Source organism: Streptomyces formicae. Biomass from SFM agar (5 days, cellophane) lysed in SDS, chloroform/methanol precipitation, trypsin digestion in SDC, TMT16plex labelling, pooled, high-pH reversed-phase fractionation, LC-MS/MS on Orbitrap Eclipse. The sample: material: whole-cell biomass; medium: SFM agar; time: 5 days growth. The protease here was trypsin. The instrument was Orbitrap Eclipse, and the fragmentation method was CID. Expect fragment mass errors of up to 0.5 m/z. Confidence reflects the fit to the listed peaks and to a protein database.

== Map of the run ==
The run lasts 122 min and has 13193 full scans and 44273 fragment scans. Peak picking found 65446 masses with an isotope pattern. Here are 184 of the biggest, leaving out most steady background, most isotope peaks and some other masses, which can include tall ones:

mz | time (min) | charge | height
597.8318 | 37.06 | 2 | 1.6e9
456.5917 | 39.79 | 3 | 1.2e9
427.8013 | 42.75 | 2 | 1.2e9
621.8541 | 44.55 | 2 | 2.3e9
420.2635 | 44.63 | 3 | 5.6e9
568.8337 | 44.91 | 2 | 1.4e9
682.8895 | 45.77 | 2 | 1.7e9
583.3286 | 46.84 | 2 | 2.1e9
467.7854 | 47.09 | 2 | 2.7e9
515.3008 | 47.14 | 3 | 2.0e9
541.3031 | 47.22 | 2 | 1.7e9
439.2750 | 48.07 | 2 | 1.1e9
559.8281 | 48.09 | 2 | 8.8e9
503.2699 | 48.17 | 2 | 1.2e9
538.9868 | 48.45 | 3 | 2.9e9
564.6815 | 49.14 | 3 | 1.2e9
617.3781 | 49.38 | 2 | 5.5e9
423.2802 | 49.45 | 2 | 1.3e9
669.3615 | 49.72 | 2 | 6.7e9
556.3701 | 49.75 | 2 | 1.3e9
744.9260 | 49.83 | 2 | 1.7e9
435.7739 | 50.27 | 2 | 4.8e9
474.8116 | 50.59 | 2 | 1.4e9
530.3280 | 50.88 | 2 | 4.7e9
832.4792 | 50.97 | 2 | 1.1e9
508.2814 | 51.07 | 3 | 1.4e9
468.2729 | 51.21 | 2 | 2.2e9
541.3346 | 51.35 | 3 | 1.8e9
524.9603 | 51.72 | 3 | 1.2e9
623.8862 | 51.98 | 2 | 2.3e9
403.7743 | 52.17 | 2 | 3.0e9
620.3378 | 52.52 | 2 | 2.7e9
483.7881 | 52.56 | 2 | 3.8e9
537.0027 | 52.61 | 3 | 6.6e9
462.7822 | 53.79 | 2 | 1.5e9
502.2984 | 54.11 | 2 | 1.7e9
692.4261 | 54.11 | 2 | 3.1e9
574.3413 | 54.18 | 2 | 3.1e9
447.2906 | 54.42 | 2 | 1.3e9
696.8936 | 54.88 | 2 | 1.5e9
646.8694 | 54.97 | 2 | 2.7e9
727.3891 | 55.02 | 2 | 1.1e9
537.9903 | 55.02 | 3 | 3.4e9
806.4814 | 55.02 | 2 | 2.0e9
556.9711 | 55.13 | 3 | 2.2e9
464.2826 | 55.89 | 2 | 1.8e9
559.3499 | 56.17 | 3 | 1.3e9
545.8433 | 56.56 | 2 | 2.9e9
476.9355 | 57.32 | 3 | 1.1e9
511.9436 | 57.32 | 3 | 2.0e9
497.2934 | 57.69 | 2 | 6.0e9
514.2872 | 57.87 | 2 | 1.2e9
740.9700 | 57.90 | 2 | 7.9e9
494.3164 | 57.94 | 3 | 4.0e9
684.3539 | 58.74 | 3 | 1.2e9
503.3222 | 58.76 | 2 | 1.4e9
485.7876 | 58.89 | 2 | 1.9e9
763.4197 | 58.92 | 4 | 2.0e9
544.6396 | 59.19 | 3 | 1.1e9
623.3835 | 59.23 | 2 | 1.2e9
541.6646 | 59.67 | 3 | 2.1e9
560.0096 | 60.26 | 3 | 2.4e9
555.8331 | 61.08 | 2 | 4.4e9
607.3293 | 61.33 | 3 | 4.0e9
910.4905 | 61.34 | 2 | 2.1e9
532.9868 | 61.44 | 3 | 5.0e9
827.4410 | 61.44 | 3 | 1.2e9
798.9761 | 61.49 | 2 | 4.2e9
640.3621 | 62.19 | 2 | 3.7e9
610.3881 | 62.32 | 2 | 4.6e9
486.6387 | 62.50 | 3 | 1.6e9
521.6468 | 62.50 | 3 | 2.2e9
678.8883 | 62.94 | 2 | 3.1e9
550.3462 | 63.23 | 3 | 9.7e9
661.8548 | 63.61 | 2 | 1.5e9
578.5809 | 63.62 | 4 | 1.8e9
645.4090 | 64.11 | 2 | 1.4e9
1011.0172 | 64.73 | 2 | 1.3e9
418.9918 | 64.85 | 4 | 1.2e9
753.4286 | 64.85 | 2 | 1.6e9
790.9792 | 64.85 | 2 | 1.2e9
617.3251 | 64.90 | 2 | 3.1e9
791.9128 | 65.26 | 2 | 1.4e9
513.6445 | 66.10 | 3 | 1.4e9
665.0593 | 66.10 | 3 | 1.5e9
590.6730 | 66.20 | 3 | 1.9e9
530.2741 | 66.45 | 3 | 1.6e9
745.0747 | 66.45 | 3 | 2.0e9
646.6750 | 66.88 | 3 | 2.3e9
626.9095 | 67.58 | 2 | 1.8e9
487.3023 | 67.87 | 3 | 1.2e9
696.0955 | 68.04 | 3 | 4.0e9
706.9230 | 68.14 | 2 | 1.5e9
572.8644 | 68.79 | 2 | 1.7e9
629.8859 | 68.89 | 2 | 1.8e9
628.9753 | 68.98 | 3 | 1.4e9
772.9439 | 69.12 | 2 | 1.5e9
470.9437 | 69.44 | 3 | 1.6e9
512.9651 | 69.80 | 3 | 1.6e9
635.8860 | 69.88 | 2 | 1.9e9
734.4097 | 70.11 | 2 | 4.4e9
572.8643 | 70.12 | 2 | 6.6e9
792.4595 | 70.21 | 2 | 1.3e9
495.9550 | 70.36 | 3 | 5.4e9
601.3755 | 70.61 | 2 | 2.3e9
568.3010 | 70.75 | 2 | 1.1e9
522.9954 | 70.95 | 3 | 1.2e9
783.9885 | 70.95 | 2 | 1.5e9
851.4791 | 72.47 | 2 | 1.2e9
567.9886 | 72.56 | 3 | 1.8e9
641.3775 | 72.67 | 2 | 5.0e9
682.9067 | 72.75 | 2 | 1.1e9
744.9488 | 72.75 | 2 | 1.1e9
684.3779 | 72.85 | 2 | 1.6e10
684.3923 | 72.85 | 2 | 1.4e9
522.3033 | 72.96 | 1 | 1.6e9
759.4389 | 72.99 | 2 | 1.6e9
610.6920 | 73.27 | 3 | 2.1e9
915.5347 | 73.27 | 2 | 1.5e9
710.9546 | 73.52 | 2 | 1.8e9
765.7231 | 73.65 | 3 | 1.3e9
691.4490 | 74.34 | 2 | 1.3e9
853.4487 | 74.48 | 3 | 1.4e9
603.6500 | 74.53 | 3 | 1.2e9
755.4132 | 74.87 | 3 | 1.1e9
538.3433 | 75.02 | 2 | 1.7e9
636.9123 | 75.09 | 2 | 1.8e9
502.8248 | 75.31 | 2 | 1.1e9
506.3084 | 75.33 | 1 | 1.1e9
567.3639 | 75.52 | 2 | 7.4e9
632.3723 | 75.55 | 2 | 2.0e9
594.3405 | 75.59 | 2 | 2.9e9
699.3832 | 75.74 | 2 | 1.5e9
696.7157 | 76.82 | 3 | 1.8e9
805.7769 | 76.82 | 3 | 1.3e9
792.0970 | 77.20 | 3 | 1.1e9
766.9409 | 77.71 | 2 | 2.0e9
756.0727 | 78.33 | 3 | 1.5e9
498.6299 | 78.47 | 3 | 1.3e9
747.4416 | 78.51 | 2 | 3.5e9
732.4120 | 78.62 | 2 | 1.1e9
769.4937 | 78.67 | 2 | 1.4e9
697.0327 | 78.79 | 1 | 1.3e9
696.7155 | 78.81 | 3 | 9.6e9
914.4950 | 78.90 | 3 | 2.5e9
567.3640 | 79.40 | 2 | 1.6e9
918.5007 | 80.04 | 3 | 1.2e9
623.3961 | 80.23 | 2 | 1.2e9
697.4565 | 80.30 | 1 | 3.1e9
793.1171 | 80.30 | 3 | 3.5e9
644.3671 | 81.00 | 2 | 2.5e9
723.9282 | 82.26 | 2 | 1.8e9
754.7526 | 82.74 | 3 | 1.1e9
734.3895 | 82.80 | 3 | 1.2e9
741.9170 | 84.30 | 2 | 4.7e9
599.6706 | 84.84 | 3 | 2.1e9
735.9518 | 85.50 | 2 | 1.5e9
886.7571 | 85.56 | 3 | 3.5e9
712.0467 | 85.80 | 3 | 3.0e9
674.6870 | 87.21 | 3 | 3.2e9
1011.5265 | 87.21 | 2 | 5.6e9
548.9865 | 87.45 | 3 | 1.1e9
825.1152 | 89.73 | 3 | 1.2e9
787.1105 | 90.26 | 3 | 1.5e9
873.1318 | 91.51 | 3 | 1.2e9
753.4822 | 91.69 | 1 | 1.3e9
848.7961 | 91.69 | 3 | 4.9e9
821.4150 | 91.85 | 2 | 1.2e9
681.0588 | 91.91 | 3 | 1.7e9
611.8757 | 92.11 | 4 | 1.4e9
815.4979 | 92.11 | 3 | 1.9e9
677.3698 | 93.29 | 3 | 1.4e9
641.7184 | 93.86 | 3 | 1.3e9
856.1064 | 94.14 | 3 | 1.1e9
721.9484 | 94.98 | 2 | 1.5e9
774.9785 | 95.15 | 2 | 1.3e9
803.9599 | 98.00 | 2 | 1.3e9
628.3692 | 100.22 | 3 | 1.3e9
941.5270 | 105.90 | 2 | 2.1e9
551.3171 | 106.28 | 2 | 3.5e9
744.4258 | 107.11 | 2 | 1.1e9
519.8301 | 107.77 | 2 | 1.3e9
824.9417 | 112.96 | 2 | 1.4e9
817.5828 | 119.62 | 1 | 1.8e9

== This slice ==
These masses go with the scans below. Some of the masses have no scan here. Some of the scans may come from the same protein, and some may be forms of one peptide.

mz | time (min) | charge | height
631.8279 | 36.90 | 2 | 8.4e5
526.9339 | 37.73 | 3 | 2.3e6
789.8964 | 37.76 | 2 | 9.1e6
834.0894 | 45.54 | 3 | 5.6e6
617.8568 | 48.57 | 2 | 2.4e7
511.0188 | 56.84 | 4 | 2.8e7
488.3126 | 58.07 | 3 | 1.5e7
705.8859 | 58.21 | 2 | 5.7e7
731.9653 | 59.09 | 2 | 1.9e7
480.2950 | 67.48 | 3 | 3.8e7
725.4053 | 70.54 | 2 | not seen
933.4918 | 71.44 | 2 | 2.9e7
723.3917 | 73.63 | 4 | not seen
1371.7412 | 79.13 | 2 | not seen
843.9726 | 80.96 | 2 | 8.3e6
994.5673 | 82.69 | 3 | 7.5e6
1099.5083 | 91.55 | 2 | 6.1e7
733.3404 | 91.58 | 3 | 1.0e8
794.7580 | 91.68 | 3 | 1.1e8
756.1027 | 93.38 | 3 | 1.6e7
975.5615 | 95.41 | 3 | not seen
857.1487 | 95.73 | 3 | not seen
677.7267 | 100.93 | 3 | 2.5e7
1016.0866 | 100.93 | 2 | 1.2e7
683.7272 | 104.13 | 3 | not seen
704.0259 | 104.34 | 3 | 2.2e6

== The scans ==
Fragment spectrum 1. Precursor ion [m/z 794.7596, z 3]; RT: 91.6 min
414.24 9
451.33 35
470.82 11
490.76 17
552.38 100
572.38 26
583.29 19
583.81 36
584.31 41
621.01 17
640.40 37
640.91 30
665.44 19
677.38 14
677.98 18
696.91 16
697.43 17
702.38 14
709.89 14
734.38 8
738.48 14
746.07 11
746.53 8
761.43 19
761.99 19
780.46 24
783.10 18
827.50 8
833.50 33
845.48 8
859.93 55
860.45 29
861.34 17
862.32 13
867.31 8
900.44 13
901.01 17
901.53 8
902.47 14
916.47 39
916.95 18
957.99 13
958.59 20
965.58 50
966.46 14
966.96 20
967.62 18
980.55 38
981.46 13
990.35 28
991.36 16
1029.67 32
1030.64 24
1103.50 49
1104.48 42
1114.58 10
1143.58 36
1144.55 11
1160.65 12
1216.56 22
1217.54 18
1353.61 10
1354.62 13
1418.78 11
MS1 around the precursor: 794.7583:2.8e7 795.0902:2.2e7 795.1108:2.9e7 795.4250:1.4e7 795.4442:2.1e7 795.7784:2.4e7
Identified fragments: 583.29: y5, 861.34: y7 +YD, 990.35: y8 +E, 1103.50: y9 +L, 552.38: y9++, 1216.56: y10 +L, 1353.61: y11 +H, 677.38: y11++, 572.38: b3 +[+304.2071]-VAP, 845.48: b6 +TAT, 958.59: b7 +L, 1029.67: b8 +A, 584.31: b9++ +H, 640.40: b10++ +L, 697.43: b11++ +L, 761.43: b12++ +E, 900.44: b14++ +YD, 827.50: b6-H2O, 991.36: y8 isotope, 1030.64: b8 isotope, 1104.48: y9 isotope, 1217.54: y10 isotope
Proposed peptide: [+304.2071]-VAPTATLAHLLEYDSTYGR (prob. 99%)

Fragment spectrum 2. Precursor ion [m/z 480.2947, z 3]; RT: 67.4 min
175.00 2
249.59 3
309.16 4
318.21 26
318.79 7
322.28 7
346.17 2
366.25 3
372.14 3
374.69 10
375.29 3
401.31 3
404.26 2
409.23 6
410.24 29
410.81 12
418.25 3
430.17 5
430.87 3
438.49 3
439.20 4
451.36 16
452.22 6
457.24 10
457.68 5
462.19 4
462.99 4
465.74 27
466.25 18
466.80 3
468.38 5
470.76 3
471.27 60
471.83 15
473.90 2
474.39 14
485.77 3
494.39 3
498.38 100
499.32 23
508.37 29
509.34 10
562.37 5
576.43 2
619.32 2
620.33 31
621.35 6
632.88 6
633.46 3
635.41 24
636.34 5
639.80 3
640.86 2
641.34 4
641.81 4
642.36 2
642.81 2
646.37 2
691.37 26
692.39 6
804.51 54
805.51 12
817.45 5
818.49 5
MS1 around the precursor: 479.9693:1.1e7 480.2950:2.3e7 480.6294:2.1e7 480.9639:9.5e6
Identified fragments: 401.31: y3 +LLR, 498.38: y4 +P, 635.41: y5 +H, 318.21: y5++, 374.69: y6++ +L, 410.24: y7++ +A, 620.33: b3 +[+304.2071]-TVD, 691.37: b4 +A, 804.51: b5 +L, 471.27: b6++ +H, 576.43: b8++ +PL, 632.88: b9++ +L, 508.37: y9-H2O++, 474.39: precursor-H2O+++, 499.32: y4 isotope, 621.35: b3 isotope, 636.34: y5 isotope, 692.39: b4 isotope, 805.51: b5 isotope
Proposed peptide: [+304.2071]-TVDALHPLLR (prob. 99%)

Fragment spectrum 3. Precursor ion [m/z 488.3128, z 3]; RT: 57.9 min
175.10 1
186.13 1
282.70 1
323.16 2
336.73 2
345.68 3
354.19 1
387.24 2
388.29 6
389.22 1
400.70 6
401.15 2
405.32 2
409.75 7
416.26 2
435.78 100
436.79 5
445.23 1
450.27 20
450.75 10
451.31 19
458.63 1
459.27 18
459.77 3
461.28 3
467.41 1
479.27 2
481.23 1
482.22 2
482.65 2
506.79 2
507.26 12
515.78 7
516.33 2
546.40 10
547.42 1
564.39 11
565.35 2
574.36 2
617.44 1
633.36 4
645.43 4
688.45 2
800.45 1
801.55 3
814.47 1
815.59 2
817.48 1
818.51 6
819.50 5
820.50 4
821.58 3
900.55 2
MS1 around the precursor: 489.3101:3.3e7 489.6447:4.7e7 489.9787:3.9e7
Identified fragments: 564.39: y2 +IK[+304.2071], 515.78: y7++, 400.70: b5++, 450.27: b6++ +V, 546.40: y2-H2O, 645.43: y3-H2O, 507.26: b7++ or y7-NH3++, 547.42: y2-H2O isotope, 565.35: y2 isotope
Proposed peptide: [+304.2071]-QPGNVVIK[+304.2071] (prob. 90%)

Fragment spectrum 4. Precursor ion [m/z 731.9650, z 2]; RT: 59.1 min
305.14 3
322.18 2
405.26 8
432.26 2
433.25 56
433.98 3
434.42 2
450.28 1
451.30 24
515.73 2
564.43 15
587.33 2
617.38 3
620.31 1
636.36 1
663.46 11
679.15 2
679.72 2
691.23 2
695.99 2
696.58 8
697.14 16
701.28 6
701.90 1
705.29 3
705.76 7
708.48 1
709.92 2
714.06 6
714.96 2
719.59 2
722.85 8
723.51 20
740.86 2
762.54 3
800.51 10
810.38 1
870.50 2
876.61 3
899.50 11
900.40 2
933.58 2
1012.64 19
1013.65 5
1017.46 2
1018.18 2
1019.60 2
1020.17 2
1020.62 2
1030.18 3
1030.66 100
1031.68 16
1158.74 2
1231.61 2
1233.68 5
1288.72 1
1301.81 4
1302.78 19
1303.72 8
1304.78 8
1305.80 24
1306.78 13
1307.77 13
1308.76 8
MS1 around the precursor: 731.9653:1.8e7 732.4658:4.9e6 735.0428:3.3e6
Identified fragments: 451.30: y1 +K[+304.2071], 564.43: y2 +I, 663.46: y3 +V, 762.54: y4 +V, 876.61: y5 +N, 1030.66: y7 +PG, 515.73: y7++, 433.25: b1 +[+304.2071]-Q, 701.28: b4 +PGN, 800.51: b5 +V, 899.50: b6 +V, 1012.64: b7 +I, 405.26: a1, 722.85: precursor-H2O++, 900.40: b6 isotope, 1031.68: y7 isotope
Proposed peptide: [+304.2071]-QPGNVVIK[+304.2071] (prob. 99%)

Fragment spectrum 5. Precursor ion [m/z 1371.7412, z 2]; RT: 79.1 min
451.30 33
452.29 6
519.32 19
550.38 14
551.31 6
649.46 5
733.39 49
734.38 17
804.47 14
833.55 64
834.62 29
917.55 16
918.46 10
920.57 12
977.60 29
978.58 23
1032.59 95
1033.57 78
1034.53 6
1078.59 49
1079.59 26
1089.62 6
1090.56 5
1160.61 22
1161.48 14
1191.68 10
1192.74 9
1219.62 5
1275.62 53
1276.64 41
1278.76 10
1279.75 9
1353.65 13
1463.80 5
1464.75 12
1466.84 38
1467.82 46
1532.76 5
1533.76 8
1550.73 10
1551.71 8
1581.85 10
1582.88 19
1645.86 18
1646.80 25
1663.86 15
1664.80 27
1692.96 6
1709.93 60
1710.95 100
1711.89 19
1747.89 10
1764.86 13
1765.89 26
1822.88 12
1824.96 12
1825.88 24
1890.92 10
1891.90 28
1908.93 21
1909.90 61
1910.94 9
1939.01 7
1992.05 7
Identified fragments: nothing assigned
Proposed peptide: no peptide assigned

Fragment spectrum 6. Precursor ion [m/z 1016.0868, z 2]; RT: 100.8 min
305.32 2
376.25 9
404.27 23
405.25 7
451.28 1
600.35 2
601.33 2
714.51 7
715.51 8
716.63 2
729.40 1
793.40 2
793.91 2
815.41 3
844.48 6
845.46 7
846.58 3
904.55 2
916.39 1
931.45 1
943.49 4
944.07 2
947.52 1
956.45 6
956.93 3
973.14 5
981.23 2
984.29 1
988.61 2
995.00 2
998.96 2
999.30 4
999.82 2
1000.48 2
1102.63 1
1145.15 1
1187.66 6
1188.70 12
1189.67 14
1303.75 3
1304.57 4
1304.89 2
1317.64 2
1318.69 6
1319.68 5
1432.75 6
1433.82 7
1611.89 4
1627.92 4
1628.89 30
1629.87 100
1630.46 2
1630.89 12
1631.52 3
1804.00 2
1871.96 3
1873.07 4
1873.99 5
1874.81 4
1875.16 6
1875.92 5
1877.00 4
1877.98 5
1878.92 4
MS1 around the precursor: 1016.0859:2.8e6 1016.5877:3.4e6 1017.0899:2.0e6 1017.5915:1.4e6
Identified fragments: 714.51: y6, 1187.66: y11, 1627.92: y15, 404.27: b1 +[+304.2071]-V, 844.48: b5, 988.61: b7 +GS, 1317.64: b10 +LTD, 1630.89: b13 +LTV, 376.25: a1, 405.25: b1 isotope
Proposed peptide: [+304.2071]-VPVEDGSLTDLTVLLR (prob. 90%)

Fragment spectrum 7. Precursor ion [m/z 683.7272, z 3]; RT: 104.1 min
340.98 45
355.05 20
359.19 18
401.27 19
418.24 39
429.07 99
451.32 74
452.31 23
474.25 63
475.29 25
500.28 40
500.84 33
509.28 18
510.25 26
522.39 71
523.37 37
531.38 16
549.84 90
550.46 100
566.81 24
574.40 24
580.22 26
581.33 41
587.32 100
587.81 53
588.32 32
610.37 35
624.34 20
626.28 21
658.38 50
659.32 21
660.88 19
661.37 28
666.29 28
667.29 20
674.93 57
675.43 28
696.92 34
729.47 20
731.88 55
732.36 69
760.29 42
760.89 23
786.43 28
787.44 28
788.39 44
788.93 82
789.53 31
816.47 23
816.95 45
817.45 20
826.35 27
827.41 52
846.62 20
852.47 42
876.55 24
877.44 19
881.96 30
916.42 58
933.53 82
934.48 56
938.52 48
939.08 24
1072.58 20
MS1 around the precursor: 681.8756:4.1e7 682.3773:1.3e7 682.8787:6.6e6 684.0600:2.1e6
Identified fragments: 359.19: y3 +ALR, 474.25: y4 +D, 587.32: y5 +L, 658.38: y6 +A, 729.47: y7 +A, 876.55: y8 +F, 933.53: y9 +G, 574.40: b3 +[+304.2071]-AVV, 587.81: b10++, 661.37: b11++ +F, 732.36: b13++ +AA, 788.93: b14++ +L, 881.96: b16++ +DA, 938.52: b17++ +L, 549.84: b9-H2O++, 659.32: y6 isotope, 934.48: y9 isotope
Proposed peptide: [+304.2071]-AVVVGAESVGFAALDALR (prob. 99%)

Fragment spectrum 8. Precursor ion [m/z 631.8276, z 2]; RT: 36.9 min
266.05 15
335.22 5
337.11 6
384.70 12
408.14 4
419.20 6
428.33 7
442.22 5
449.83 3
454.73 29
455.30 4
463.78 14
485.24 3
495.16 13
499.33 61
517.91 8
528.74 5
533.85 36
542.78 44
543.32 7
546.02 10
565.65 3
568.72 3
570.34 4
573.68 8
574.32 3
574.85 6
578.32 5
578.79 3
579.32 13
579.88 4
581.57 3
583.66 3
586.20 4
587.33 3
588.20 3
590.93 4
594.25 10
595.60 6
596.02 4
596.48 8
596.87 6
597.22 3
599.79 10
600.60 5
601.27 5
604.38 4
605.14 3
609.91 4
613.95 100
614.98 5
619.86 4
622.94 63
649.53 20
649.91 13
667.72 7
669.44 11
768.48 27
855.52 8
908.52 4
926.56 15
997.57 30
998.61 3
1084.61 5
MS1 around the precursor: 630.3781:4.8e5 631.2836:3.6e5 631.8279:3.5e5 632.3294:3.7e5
Identified fragments: 266.05: y2 +SC[+57.0215], 337.11: y3 +A, 408.14: y4 +A, 495.16: y5 +S, 594.25: y6 +V, 442.22: b1 +[+304.2071]-H, 570.34: b2 +Q, 669.44: b3 +V, 768.48: b4 +V, 384.70: b4++, 855.52: b5 +S, 926.56: b6 +A, 463.78: b6++, 997.57: b7 +A, 499.33: b7++, 1084.61: b8 +S, 542.78: b8++, 908.52: b6-H2O, 622.94: precursor-H2O++, 998.61: b7 isotope
Proposed peptide: [+304.2071]-HQVVSAASC[+57.0215] (prob. 99%)

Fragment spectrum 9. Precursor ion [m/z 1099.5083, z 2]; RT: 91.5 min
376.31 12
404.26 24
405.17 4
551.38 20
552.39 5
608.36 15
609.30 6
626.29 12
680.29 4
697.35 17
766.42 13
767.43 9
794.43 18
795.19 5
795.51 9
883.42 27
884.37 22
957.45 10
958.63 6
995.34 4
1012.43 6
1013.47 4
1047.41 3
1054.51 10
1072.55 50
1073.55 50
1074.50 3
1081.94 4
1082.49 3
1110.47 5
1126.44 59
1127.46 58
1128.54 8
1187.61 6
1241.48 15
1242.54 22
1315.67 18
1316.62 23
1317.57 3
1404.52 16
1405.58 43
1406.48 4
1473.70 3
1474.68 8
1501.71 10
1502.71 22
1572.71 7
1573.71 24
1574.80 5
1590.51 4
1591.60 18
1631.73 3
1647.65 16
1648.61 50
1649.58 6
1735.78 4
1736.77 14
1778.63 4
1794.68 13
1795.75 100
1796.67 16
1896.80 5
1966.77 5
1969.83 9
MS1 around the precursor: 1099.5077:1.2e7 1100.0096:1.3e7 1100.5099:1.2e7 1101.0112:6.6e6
Identified fragments: 626.29: y4, 697.35: y5 +A, 883.42: y6 +W, 1012.43: y7 +E, 1126.44: y8 +N, 1241.48: y9 +D, 1404.52: y10 +Y, 1590.51: y11 +W, 1647.65: y12 +G, 1794.68: y13 +F, 404.26: b1 +[+304.2071]-V, 551.38: b2 +F, 608.36: b3 +G, 794.43: b4 +W, 957.45: b5 +Y, 1072.55: b6 +D, 1315.67: b8 +NE, 1501.71: b9 +W, 1735.78: b11 +AY, 680.29: y5-NH3, 995.34: y7-NH3, 1054.51: b6-H2O, 376.31: a1, 766.42: a4, 1473.70: a9, 405.17: b1 isotope, 552.39: b2 isotope, 958.63: b5 isotope, 1013.47: y7 isotope
Proposed peptide: [+304.2071]-VFGWYDNEWAYC[+57.0215]QR (prob. 99%)

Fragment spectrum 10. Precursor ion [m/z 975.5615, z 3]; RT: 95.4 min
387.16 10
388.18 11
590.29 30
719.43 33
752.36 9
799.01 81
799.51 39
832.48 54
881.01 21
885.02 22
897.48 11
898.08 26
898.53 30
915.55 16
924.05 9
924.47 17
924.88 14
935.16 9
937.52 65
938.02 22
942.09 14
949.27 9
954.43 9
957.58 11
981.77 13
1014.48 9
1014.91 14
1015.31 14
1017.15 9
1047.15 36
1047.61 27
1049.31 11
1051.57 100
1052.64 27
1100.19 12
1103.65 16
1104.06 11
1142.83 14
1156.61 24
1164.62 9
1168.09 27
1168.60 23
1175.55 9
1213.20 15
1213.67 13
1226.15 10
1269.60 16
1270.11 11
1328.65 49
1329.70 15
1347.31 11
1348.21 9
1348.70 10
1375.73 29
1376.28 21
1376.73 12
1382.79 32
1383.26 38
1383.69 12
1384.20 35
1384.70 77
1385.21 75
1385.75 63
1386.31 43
Identified fragments: 387.16: y3 +PDR, 897.48: y9, 954.43: y10 +G, 1051.57: y11 +P, 1164.62: y12 +L, 799.01: y13++ +K[+304.2071], 885.02: y15++ +GD, 1047.15: y19++, 1103.65: y20++ +L, 1168.09: y21++ +E, 1226.15: y22++ +D, 590.29: b3 +[+304.2071]-GLD, 719.43: b4 +E, 832.48: b5 +L, 1213.67: b10, 1328.65: b11 +D, 881.01: b12++ +K[+304.2071], 937.52: b13++ +L, 1014.48: b15++ +PG, 1213.20: b20++, 1269.60: b21++ +L, 1375.73: b23++ +PD, 1156.61: b9 or b19++, 1052.64: y11 isotope, 1329.70: b11 isotope
Proposed peptide: [+304.2071]-GLDELPGGIGDK[+304.2071]LPGGIGGLLPDR (prob. 99%)

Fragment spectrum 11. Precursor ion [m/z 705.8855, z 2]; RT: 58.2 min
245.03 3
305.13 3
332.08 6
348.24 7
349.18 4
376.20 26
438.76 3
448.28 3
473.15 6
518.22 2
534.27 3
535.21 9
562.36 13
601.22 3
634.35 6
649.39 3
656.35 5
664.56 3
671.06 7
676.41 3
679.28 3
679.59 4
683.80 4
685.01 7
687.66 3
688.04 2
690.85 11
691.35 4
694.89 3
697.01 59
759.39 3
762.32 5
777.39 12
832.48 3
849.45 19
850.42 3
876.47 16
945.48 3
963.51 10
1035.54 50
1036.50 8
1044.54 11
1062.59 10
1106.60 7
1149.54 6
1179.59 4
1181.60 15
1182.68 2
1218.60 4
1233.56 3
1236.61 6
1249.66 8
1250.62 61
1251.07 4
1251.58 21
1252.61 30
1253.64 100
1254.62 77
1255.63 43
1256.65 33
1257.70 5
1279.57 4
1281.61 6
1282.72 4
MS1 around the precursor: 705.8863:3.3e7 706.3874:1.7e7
Identified fragments: 349.18: y3 +SSR, 448.28: y4 +V, 535.21: y5 +S, 634.35: y6 +V, 762.32: y7 +Q, 849.45: y8 +S, 1035.54: y9 +W, 376.20: b1 +[+304.2071]-A, 562.36: b2 +W, 649.39: b3 +S, 777.39: b4 +Q, 876.47: b5 +V, 963.51: b6 +S, 1062.59: b7 +V, 1149.54: b8 +S, 1236.61: b9 +S, 245.03: y2-NH3, 332.08: y3-NH3, 832.48: y8-NH3, 759.39: b4-H2O, 945.48: b6-H2O, 1044.54: b7-H2O, 1218.60: b9-H2O, 348.24: a1, 534.27: a2, 697.01: precursor-H2O++, 850.42: y8 isotope, 1036.50: y9 isotope
Proposed peptide: [+304.2071]-AWSQVSVSSR (prob. 99%)

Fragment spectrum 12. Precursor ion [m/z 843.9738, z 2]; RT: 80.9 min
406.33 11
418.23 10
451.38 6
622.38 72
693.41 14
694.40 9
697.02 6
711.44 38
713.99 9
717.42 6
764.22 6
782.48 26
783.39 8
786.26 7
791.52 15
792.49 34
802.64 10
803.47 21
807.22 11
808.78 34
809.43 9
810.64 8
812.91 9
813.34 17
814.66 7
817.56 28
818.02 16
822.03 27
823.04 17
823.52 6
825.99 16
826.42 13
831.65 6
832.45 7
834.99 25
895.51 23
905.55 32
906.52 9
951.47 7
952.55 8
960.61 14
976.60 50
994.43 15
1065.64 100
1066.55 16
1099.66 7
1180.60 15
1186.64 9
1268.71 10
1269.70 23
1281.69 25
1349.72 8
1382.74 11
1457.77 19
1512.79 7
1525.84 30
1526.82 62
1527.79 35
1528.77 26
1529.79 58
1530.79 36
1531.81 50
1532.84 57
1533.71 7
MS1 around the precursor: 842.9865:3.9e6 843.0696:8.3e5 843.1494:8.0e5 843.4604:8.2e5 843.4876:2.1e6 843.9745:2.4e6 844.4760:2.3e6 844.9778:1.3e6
Identified fragments: 711.44: y5, 782.48: y6 +A, 895.51: y7 +L, 1065.64: y9 +AV, 1180.60: y10 +D, 1281.69: y11 +T, 406.33: b1 +[+304.2071]-T, 622.38: b3 +TD, 693.41: b4 +A, 792.49: b5 +V, 905.55: b6 +L, 976.60: b7 +A, 1186.64: b9 +PL, 1349.72: b10 +Y, 1512.79: b11 +Y, 834.99: precursor-H2O++, 783.39: y6 isotope, 906.52: b6 isotope, 1066.55: y9 isotope
Proposed peptide: [+304.2071]-TTDAVLAPLYYR (prob. 99%)

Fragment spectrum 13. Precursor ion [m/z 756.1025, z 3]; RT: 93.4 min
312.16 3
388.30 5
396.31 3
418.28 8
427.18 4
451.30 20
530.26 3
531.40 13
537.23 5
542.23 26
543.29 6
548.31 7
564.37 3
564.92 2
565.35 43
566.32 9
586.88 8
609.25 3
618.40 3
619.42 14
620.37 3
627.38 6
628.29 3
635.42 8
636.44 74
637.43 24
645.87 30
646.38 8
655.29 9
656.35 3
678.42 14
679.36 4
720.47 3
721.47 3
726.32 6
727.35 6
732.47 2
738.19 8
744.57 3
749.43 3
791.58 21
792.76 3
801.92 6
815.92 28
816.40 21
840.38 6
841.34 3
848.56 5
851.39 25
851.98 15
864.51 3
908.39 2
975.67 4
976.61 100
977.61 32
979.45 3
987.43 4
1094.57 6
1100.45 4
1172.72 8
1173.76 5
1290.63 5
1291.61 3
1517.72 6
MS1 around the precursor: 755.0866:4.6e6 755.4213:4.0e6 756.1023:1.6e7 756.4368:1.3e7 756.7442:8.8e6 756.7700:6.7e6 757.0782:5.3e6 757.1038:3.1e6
Identified fragments: 451.30: y1 +K[+304.2071], 565.35: y2 +N, 636.44: y3 +A, 749.43: y4 +I, 864.51: y5 +D, 979.45: y6 +D, 1094.57: y7 +D, 1290.63: y9 +PV, 645.87: y9++, 418.28: b1 +[+304.2071]-I, 531.40: b2 +I, 678.42: b3 +F, 791.58: b4 +L, 848.56: b5 +G, 976.61: b6 +Q, 537.23: b7++ +P, 1172.72: b8 +V, 586.88: b8++, 1517.72: b11 +DDD, 815.92: b12++ +I, 851.39: b13++ +A, 908.39: b14++ +N, 618.40: y3-H2O, 619.42: y3-NH3, 732.47: y4-NH3, 635.42: b9-H2O++, 566.32: y2 isotope, 620.37: y3-NH3 isotope, 637.43: y3 isotope, 679.36: b3 isotope, 792.76: b4 isotope, 977.61: b6 isotope, 1173.76: b8 isotope, 1291.61: y9 isotope
Proposed peptide: [+304.2071]-IIFLGQPVDDDIANK[+304.2071] (prob. 99%)

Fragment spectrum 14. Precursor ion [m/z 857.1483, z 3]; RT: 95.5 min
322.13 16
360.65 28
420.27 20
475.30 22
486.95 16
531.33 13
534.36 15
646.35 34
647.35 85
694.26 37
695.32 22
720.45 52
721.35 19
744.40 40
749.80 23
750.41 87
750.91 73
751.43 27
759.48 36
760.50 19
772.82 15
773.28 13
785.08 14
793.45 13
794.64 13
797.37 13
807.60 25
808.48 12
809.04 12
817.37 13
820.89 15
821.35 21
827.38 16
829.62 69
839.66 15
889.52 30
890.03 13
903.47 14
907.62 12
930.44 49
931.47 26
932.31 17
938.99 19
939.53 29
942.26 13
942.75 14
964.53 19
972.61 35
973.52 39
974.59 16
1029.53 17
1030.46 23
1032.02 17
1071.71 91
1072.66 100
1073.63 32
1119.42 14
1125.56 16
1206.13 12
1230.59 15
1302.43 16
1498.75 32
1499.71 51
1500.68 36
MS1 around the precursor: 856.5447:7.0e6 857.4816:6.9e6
Identified fragments: 322.13: y2 +FR, 694.26: y6, 793.45: y7 +V, 930.44: y8 +H, 1029.53: y9 +V, 1498.75: y14, 749.80: y14++, 531.33: b2 +[+304.2071]-LI, 759.48: b4 +LD, 972.61: b7 +VGG, 486.95: b7++, 1071.71: b8 +V, 889.52: b15++, 938.99: b16++ +V, 1032.02: b18++ +GE, 1125.56: y10-NH3, 695.32: y6 isotope, 760.50: b4 isotope, 931.47: y8 isotope
Proposed peptide: [+304.2071]-LILDVGGVPTASLVHVGEGEFR (prob. 90%)

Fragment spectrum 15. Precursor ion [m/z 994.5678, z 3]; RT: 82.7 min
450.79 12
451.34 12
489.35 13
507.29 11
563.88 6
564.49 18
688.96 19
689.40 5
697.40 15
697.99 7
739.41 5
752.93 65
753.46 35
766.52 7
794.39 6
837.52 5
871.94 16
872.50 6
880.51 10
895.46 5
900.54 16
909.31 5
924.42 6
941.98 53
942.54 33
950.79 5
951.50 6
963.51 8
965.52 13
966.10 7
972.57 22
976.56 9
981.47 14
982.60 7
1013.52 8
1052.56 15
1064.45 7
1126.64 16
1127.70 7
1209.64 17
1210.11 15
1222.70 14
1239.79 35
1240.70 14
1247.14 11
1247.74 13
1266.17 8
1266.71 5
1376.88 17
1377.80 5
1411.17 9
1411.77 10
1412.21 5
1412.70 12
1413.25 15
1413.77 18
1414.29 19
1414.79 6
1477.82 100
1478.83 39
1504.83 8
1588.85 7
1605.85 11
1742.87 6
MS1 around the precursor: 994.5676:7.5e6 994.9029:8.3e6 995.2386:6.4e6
Identified fragments: 451.34: y1 +K[+304.2071], 564.49: y2 +I, 766.52: y4 +SD, 837.52: y5 +A, 924.42: y6 +S, 981.47: y7 +G, 1052.56: y8 +A, 1222.70: y10 +GL, 1477.82: y13 +PSA, 739.41: y13++, 1605.85: y14 +Q, 1742.87: y15 +H, 871.94: y15++, 1247.14: y22++, 489.35: b2 +[+304.2071]-AL, 900.54: b6, 450.79: b6++, 1013.52: b7 +I, 507.29: b7++, 1126.64: b8 +L, 563.88: b8++, 1239.79: b9 +I, 1376.88: b10 +H, 688.96: b10++, 1504.83: b11 +Q, 752.93: b11++, 880.51: b14++ +PSA, 909.31: b15++ +G, 965.52: b16++ +L, 1209.64: b22++, 1266.17: b23++ +I, 963.51: y7-H2O, 1588.85: y14-NH3, 794.39: y14-H2O++, 982.60: y7 isotope, 1127.70: b8 isotope, 1240.70: b9 isotope, 1377.80: b10 isotope, 1478.83: y13 isotope
Proposed peptide: [+304.2071]-ALPNAEILIHQPSAGLAGSASDIK[+304.2071] (prob. 99%)

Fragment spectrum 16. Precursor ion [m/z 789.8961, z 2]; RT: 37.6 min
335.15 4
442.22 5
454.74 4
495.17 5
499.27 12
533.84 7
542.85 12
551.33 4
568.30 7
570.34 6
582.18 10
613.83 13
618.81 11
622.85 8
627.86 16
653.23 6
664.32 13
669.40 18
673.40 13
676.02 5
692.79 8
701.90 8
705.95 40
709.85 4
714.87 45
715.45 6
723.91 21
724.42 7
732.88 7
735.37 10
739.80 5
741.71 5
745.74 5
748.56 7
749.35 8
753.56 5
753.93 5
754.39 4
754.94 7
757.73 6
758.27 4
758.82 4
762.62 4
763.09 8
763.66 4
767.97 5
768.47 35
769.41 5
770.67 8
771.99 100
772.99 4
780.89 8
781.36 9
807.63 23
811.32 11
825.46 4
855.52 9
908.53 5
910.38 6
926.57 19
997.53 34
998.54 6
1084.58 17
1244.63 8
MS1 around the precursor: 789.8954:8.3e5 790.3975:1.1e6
Relative to scan 8, this peptide measures about 316.14 Da heavier. Recurring here: scan 8's b3, b4, b5, b6, b7, b7++, b8 and b8++. Shifted by that mass: that scan's y2 to 582.18 (y5 here), y3 to 653.23 (y6 here), y5 to 811.32 (y8 here), y6 to 910.38 (y9 here).
Identified fragments: 335.15: y3 +TTN, 495.17: y4 +C[+57.0215], 582.18: y5 +S, 653.23: y6 +A, 811.32: y8 +SA, 910.38: y9 +V, 442.22: b1 +[+304.2071]-H, 570.34: b2 +Q, 669.40: b3 +V, 768.47: b4 +V, 855.52: b5 +S, 926.57: b6 +A, 997.53: b7 +A, 499.27: b7++, 1084.58: b8 +S, 542.85: b8++, 1244.63: b9 +C[+57.0215], 622.85: b9++, 673.40: b10++ +T, 723.91: b11++ +T, 908.53: b6-H2O, 714.87: b11-H2O++, 780.89: precursor-H2O++, 769.41: b4 isotope, 998.54: b7 isotope
Proposed peptide: [+304.2071]-HQVVSAASC[+57.0215]TTN (prob. 99%)

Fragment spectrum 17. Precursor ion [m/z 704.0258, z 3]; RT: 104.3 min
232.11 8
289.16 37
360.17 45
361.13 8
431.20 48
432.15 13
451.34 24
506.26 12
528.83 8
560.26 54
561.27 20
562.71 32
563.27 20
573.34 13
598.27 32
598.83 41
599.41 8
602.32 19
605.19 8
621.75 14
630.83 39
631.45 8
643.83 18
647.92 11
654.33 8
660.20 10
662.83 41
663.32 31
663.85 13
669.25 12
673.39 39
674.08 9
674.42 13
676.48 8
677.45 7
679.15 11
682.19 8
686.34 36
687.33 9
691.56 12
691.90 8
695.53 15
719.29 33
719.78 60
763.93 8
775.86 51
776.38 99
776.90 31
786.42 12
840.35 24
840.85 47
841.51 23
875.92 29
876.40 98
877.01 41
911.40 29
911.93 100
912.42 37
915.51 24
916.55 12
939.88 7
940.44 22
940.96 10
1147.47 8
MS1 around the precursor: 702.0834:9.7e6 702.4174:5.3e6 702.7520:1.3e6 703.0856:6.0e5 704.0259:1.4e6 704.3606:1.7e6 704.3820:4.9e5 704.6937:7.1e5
Identified fragments: 232.11: y2 +GR, 289.16: y3 +G, 360.17: y4 +A, 431.20: y5 +A, 560.26: y6 +E, 673.39: y7 +I, 786.42: y8 +L, 915.51: y9 +E, 654.33: b3 +[+304.2071]-SDM[+15.9949], 506.26: b6++ +LDE, 598.27: b8++ +LA, 662.83: b9++ +E, 719.29: b10++ +L, 776.38: b11++ +I, 840.85: b12++ +E, 876.40: b13++ +A, 911.93: b14++ +A, 940.44: b15++ +G, 361.13: y4 isotope, 432.15: y5 isotope, 561.27: y6 isotope, 916.55: y9 isotope
Proposed peptide: [+304.2071]-SDM[+15.9949]LDELAELIEAAGGR (prob. 99%)

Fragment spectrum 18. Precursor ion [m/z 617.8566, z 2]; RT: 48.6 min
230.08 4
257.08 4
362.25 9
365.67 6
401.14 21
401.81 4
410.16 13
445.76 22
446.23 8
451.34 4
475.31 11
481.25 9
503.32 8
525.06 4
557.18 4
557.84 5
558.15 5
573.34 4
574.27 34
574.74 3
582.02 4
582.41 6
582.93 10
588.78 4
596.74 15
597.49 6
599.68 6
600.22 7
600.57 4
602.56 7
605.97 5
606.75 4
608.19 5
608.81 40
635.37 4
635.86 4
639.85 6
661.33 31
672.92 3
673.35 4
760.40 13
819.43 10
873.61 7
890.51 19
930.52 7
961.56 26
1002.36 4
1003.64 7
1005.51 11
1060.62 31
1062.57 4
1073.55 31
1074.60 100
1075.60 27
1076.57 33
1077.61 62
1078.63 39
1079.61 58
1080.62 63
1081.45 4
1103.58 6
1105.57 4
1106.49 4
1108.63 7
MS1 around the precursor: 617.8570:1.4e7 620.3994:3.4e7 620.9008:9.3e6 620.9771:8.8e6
Identified fragments: 574.27: y6, 760.40: y8 +GE, 873.61: y9 +L, 362.25: b1 +[+304.2071]-G, 475.31: b2 +L, 661.33: b4 +GE, 819.43: b6 +SA, 890.51: b7 +A, 961.56: b8 +A, 1060.62: b9 +V, 257.08: y2-NH3, 608.81: precursor-H2O++
Proposed peptide: [+304.2071]-GLGESAAAVR (prob. 99%)

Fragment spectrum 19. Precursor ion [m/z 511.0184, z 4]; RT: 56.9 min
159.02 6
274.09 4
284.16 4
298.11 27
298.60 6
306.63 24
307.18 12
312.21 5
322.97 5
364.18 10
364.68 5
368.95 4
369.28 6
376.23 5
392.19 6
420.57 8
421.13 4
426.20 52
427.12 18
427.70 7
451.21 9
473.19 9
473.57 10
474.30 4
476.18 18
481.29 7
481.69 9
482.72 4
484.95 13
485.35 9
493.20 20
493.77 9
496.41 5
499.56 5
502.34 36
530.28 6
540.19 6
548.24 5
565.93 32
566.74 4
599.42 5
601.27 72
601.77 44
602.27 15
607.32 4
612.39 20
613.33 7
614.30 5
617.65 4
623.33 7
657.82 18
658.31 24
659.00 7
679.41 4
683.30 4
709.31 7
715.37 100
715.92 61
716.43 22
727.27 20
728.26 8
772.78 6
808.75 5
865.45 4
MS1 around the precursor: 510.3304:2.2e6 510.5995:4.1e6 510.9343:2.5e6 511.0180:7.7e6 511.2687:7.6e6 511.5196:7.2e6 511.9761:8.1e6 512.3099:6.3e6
Identified fragments: 312.21: y2 +HR, 369.28: y3 +G, 426.20: y4 +G, 612.39: y5 +W, 306.63: y5++, 727.27: y6 +D, 364.18: y6++, 451.21: y12+++, 481.69: b6++, 565.93: b8++ +PA, 601.27: b9++ +A, 658.31: b10++ +L, 715.37: b11++ +D, 865.45: b14++ +WGG, 709.31: y6-H2O, 376.23: a1, 159.02: imm W, 427.12: y4 isotope, 613.33: y5 isotope, 728.26: y6 isotope
Proposed peptide: [+304.2071]-VSAERDPAALDWGGHR (prob. 99%)

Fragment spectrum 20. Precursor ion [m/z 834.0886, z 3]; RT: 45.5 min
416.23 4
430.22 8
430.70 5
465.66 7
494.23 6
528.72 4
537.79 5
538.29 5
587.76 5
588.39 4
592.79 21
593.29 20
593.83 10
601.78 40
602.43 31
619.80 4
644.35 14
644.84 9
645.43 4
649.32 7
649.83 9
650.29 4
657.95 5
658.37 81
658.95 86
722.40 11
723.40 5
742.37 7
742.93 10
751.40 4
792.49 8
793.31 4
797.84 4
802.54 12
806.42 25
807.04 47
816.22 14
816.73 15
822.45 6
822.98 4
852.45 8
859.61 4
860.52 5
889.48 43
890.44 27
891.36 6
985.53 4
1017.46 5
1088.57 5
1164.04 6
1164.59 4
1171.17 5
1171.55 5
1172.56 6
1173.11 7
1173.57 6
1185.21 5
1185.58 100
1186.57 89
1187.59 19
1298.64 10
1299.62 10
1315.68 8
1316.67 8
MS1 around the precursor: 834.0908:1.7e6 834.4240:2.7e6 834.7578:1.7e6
Identified fragments: 792.49: y8, 889.48: y9 +P, 1017.46: y10 +Q, 1088.57: y11 +A, 1185.58: y12 +P, 593.29: y12++, 1298.64: y13 +L, 649.83: y13++, 722.40: b4, 430.22: b5++ +H, 494.23: b7++ +AG, 537.79: b8++ +S, 601.78: b9++ +Q, 1315.68: b10 +L, 658.37: b10++, 742.37: b12++ +PA, 806.42: b13++ +Q, 723.40: b4 isotope, 793.31: y8 isotope, 890.44: y9 isotope, 1186.57: y12 isotope, 1316.67: b10 isotope
Proposed peptide: [+304.2071]-SAC[+57.0215]VHAGSQLPAQPTSASAAER (prob. 99%)

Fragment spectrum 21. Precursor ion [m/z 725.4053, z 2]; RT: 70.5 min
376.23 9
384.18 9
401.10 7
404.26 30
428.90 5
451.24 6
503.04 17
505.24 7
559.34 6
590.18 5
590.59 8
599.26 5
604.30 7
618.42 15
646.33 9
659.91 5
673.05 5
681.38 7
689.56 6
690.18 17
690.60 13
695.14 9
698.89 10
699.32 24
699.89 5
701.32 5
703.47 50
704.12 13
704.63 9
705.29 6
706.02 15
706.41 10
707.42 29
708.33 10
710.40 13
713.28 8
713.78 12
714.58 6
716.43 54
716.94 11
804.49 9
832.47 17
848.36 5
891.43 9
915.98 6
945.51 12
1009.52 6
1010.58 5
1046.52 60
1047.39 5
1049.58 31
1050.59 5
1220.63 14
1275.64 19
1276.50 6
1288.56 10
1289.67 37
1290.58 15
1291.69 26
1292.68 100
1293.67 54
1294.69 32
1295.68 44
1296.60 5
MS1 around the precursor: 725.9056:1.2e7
Identified fragments: 401.10: y3 +PER, 559.34: y5 +GT, 646.33: y6 +S, 832.47: y7 +W, 945.51: y8 +L, 1046.52: y9 +T, 404.26: b1 +[+304.2071]-V, 505.24: b2 +T, 618.42: b3 +L, 804.49: b4 +W, 891.43: b5 +S, 1049.58: b7 +GT, 1275.64: b9 +PE, 384.18: y3-NH3, 376.23: a1, 716.43: precursor-H2O++, 1047.39: y9 isotope, 1050.59: b7 isotope, 1276.50: b9 isotope
Proposed peptide: [+304.2071]-VTLWSGTPER (prob. 99%)

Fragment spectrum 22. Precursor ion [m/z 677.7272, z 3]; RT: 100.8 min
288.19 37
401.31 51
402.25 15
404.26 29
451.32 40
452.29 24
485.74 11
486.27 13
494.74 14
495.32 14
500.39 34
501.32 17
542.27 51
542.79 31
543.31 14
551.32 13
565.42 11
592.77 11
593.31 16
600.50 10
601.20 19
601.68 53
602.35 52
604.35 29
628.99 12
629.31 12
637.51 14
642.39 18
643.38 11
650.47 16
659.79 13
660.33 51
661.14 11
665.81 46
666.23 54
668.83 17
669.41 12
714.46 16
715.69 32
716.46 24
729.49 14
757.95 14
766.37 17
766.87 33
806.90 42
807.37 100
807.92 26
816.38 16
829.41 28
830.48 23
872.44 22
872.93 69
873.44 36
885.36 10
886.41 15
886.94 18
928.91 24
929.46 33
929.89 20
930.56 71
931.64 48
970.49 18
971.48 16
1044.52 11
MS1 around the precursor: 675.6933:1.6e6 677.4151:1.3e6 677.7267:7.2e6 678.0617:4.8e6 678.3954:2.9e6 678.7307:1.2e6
Identified fragments: 288.19: y2 +LR, 401.31: y3 +L, 500.39: y4 +V, 714.46: y6 +LT, 829.41: y7 +D, 930.56: y8 +T, 404.26: b1 +[+304.2071]-V, 600.50: b3 +PV, 729.49: b4 +E, 551.32: b8++, 601.68: b9++ +T, 766.87: b12++ +DLT, 872.93: b14++ +VL, 929.46: b15++ +L, 970.49: b7-H2O, 542.27: b8-H2O++, 650.47: b10-H2O++, 806.90: b13-H2O++, 402.25: y3 isotope, 931.64: y8 isotope
Proposed peptide: [+304.2071]-VPVEDGSLTDLTVLLR (prob. 99%)

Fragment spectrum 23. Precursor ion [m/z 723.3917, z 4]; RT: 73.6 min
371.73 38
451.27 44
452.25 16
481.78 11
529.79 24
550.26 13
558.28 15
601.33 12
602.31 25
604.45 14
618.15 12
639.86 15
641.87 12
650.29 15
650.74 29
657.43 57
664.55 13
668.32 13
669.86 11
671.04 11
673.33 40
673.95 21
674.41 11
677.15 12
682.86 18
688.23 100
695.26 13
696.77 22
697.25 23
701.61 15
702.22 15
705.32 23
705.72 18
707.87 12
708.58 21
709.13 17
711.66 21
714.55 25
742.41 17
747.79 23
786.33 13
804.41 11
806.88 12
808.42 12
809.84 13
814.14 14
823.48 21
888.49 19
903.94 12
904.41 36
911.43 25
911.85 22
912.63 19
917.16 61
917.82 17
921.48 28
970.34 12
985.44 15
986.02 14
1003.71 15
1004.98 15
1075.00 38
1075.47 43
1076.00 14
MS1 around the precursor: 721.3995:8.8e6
Identified fragments: 451.27: y1 +K[+304.2071], 742.41: y4 +GPH, 371.73: y4++, 806.88: y12++, 888.49: y13++ +Y, 917.16: y14++ +G, 985.44: y15++ +H, 657.43: y15+++, 808.42: b5, 921.48: b6 +I, 529.79: b7++ +H, 558.28: b8++ +G, 639.86: b9++ +Y, 904.41: b14++, 1075.47: b17++ +LID, 452.25: y1 isotope
Proposed peptide: [+304.2071]-GLMTTIHGYTNDQALIDGPHK[+304.2071] (prob. 99%)

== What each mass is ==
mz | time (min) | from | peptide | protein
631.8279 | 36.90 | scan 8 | [+304.2071]-HQVVSAASC[+57.0215] | NAD-dependent glyceraldehyde-3-phosphate dehydrogenase (A0A291QL37)
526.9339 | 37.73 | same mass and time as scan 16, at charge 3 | [+304.2071]-HQVVSAASC[+57.0215]TTN | NAD-dependent glyceraldehyde-3-phosphate dehydrogenase (A0A291QL37)
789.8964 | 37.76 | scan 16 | [+304.2071]-HQVVSAASC[+57.0215]TTN | NAD-dependent glyceraldehyde-3-phosphate dehydrogenase (A0A291QL37)
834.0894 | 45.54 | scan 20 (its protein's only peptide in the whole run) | [+304.2071]-SAC[+57.0215]VHAGSQLPAQPTSASAAER | Oligopeptide transport system permease protein OppB (A0A291QH86) (rests on one peptide)
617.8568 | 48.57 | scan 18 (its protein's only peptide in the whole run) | [+304.2071]-GLGESAAAVR | Tetratricopeptide repeat protein (A0A291QGJ7) (rests on one peptide)
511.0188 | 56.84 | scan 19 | [+304.2071]-VSAERDPAALDWGGHR | NAD-dependent glyceraldehyde-3-phosphate dehydrogenase (A0A291QL37)
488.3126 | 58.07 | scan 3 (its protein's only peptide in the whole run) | [+304.2071]-QPGNVVIK[+304.2071] | Cytochrome c oxidase subunit 1 (A0A291Q6I3) (rests on one peptide)
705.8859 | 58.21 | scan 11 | [+304.2071]-AWSQVSVSSR | ATP-dependent helicase DinG (A0A291QHB8)
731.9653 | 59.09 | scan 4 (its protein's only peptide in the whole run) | [+304.2071]-QPGNVVIK[+304.2071] | Cytochrome c oxidase subunit 1 (A0A291Q6I3) (rests on one peptide)
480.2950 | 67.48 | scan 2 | [+304.2071]-TVDALHPLLR | ATP-dependent helicase DinG (A0A291QHB8)
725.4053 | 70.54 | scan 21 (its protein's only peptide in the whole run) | [+304.2071]-VTLWSGTPER | Methyl-accepting chemotaxis protein (A0A291QLE2) (rests on one peptide)
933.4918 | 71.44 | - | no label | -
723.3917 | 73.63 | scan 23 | [+304.2071]-GLMTTIHGYTNDQALIDGPHK[+304.2071] | NAD-dependent glyceraldehyde-3-phosphate dehydrogenase (A0A291QL37)
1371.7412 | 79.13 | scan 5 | no label | -
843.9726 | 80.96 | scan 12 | [+304.2071]-TTDAVLAPLYYR | Transcriptional regulator, TetR family (A0A291QMU0)
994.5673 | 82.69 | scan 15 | [+304.2071]-ALPNAEILIHQPSAGLAGSASDIK[+304.2071] | clpP
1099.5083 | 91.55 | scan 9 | [+304.2071]-VFGWYDNEWAYC[+57.0215]QR | NAD-dependent glyceraldehyde-3-phosphate dehydrogenase (A0A291QL37)
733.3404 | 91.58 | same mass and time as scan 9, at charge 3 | [+304.2071]-VFGWYDNEWAYC[+57.0215]QR | NAD-dependent glyceraldehyde-3-phosphate dehydrogenase (A0A291QL37)
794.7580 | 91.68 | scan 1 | [+304.2071]-VAPTATLAHLLEYDSTYGR | NAD-dependent glyceraldehyde-3-phosphate dehydrogenase (A0A291QL37)
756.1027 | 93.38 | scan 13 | [+304.2071]-IIFLGQPVDDDIANK[+304.2071] | clpP
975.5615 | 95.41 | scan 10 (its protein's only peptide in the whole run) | [+304.2071]-GLDELPGGIGDK[+304.2071]LPGGIGGLLPDR | Integral membrane protein (A0A291Q4V2) (rests on one peptide)
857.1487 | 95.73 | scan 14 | [+304.2071]-LILDVGGVPTASLVHVGEGEFR | Aspartyl/asparaginyl beta-hydroxylase-related dioxygenase (A0A291Q1V8)
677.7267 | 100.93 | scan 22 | [+304.2071]-VPVEDGSLTDLTVLLR | NAD-dependent glyceraldehyde-3-phosphate dehydrogenase (A0A291QL37)
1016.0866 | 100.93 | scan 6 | [+304.2071]-VPVEDGSLTDLTVLLR | NAD-dependent glyceraldehyde-3-phosphate dehydrogenase (A0A291QL37)
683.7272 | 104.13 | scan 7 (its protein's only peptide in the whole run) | [+304.2071]-AVVVGAESVGFAALDALR | Sarcosine oxidase alpha subunit (A0A291QLI4) (rests on one peptide)
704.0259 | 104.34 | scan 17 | [+304.2071]-SDM[+15.9949]LDELAELIEAAGGR | ATP-dependent helicase DinG (A0A291QHB8)

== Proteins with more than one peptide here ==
- Scans 1, 6, 8, 9, 16, 19, 22 and 23: 7 peptides of NAD-dependent glyceraldehyde-3-phosphate dehydrogenase (KY5_7208, A0A291QL37). These scans cover residues 38-56, 77-92, 147-158, 176-196, 237-252 and 311-324 of its 336 residues.
- Scans 2, 11 and 17: 3 peptides of ATP-dependent helicase DinG (KY5_5930, A0A291QHB8). These scans cover residues 88-97, 172-181 and 464-480 of its 672 residues.
- Scans 13 and 15: 2 peptides of ATP-dependent Clp protease proteolytic subunit (clpP, A0A291Q7J5). These scans cover residues 31-45 and 115-138 of its 205 residues.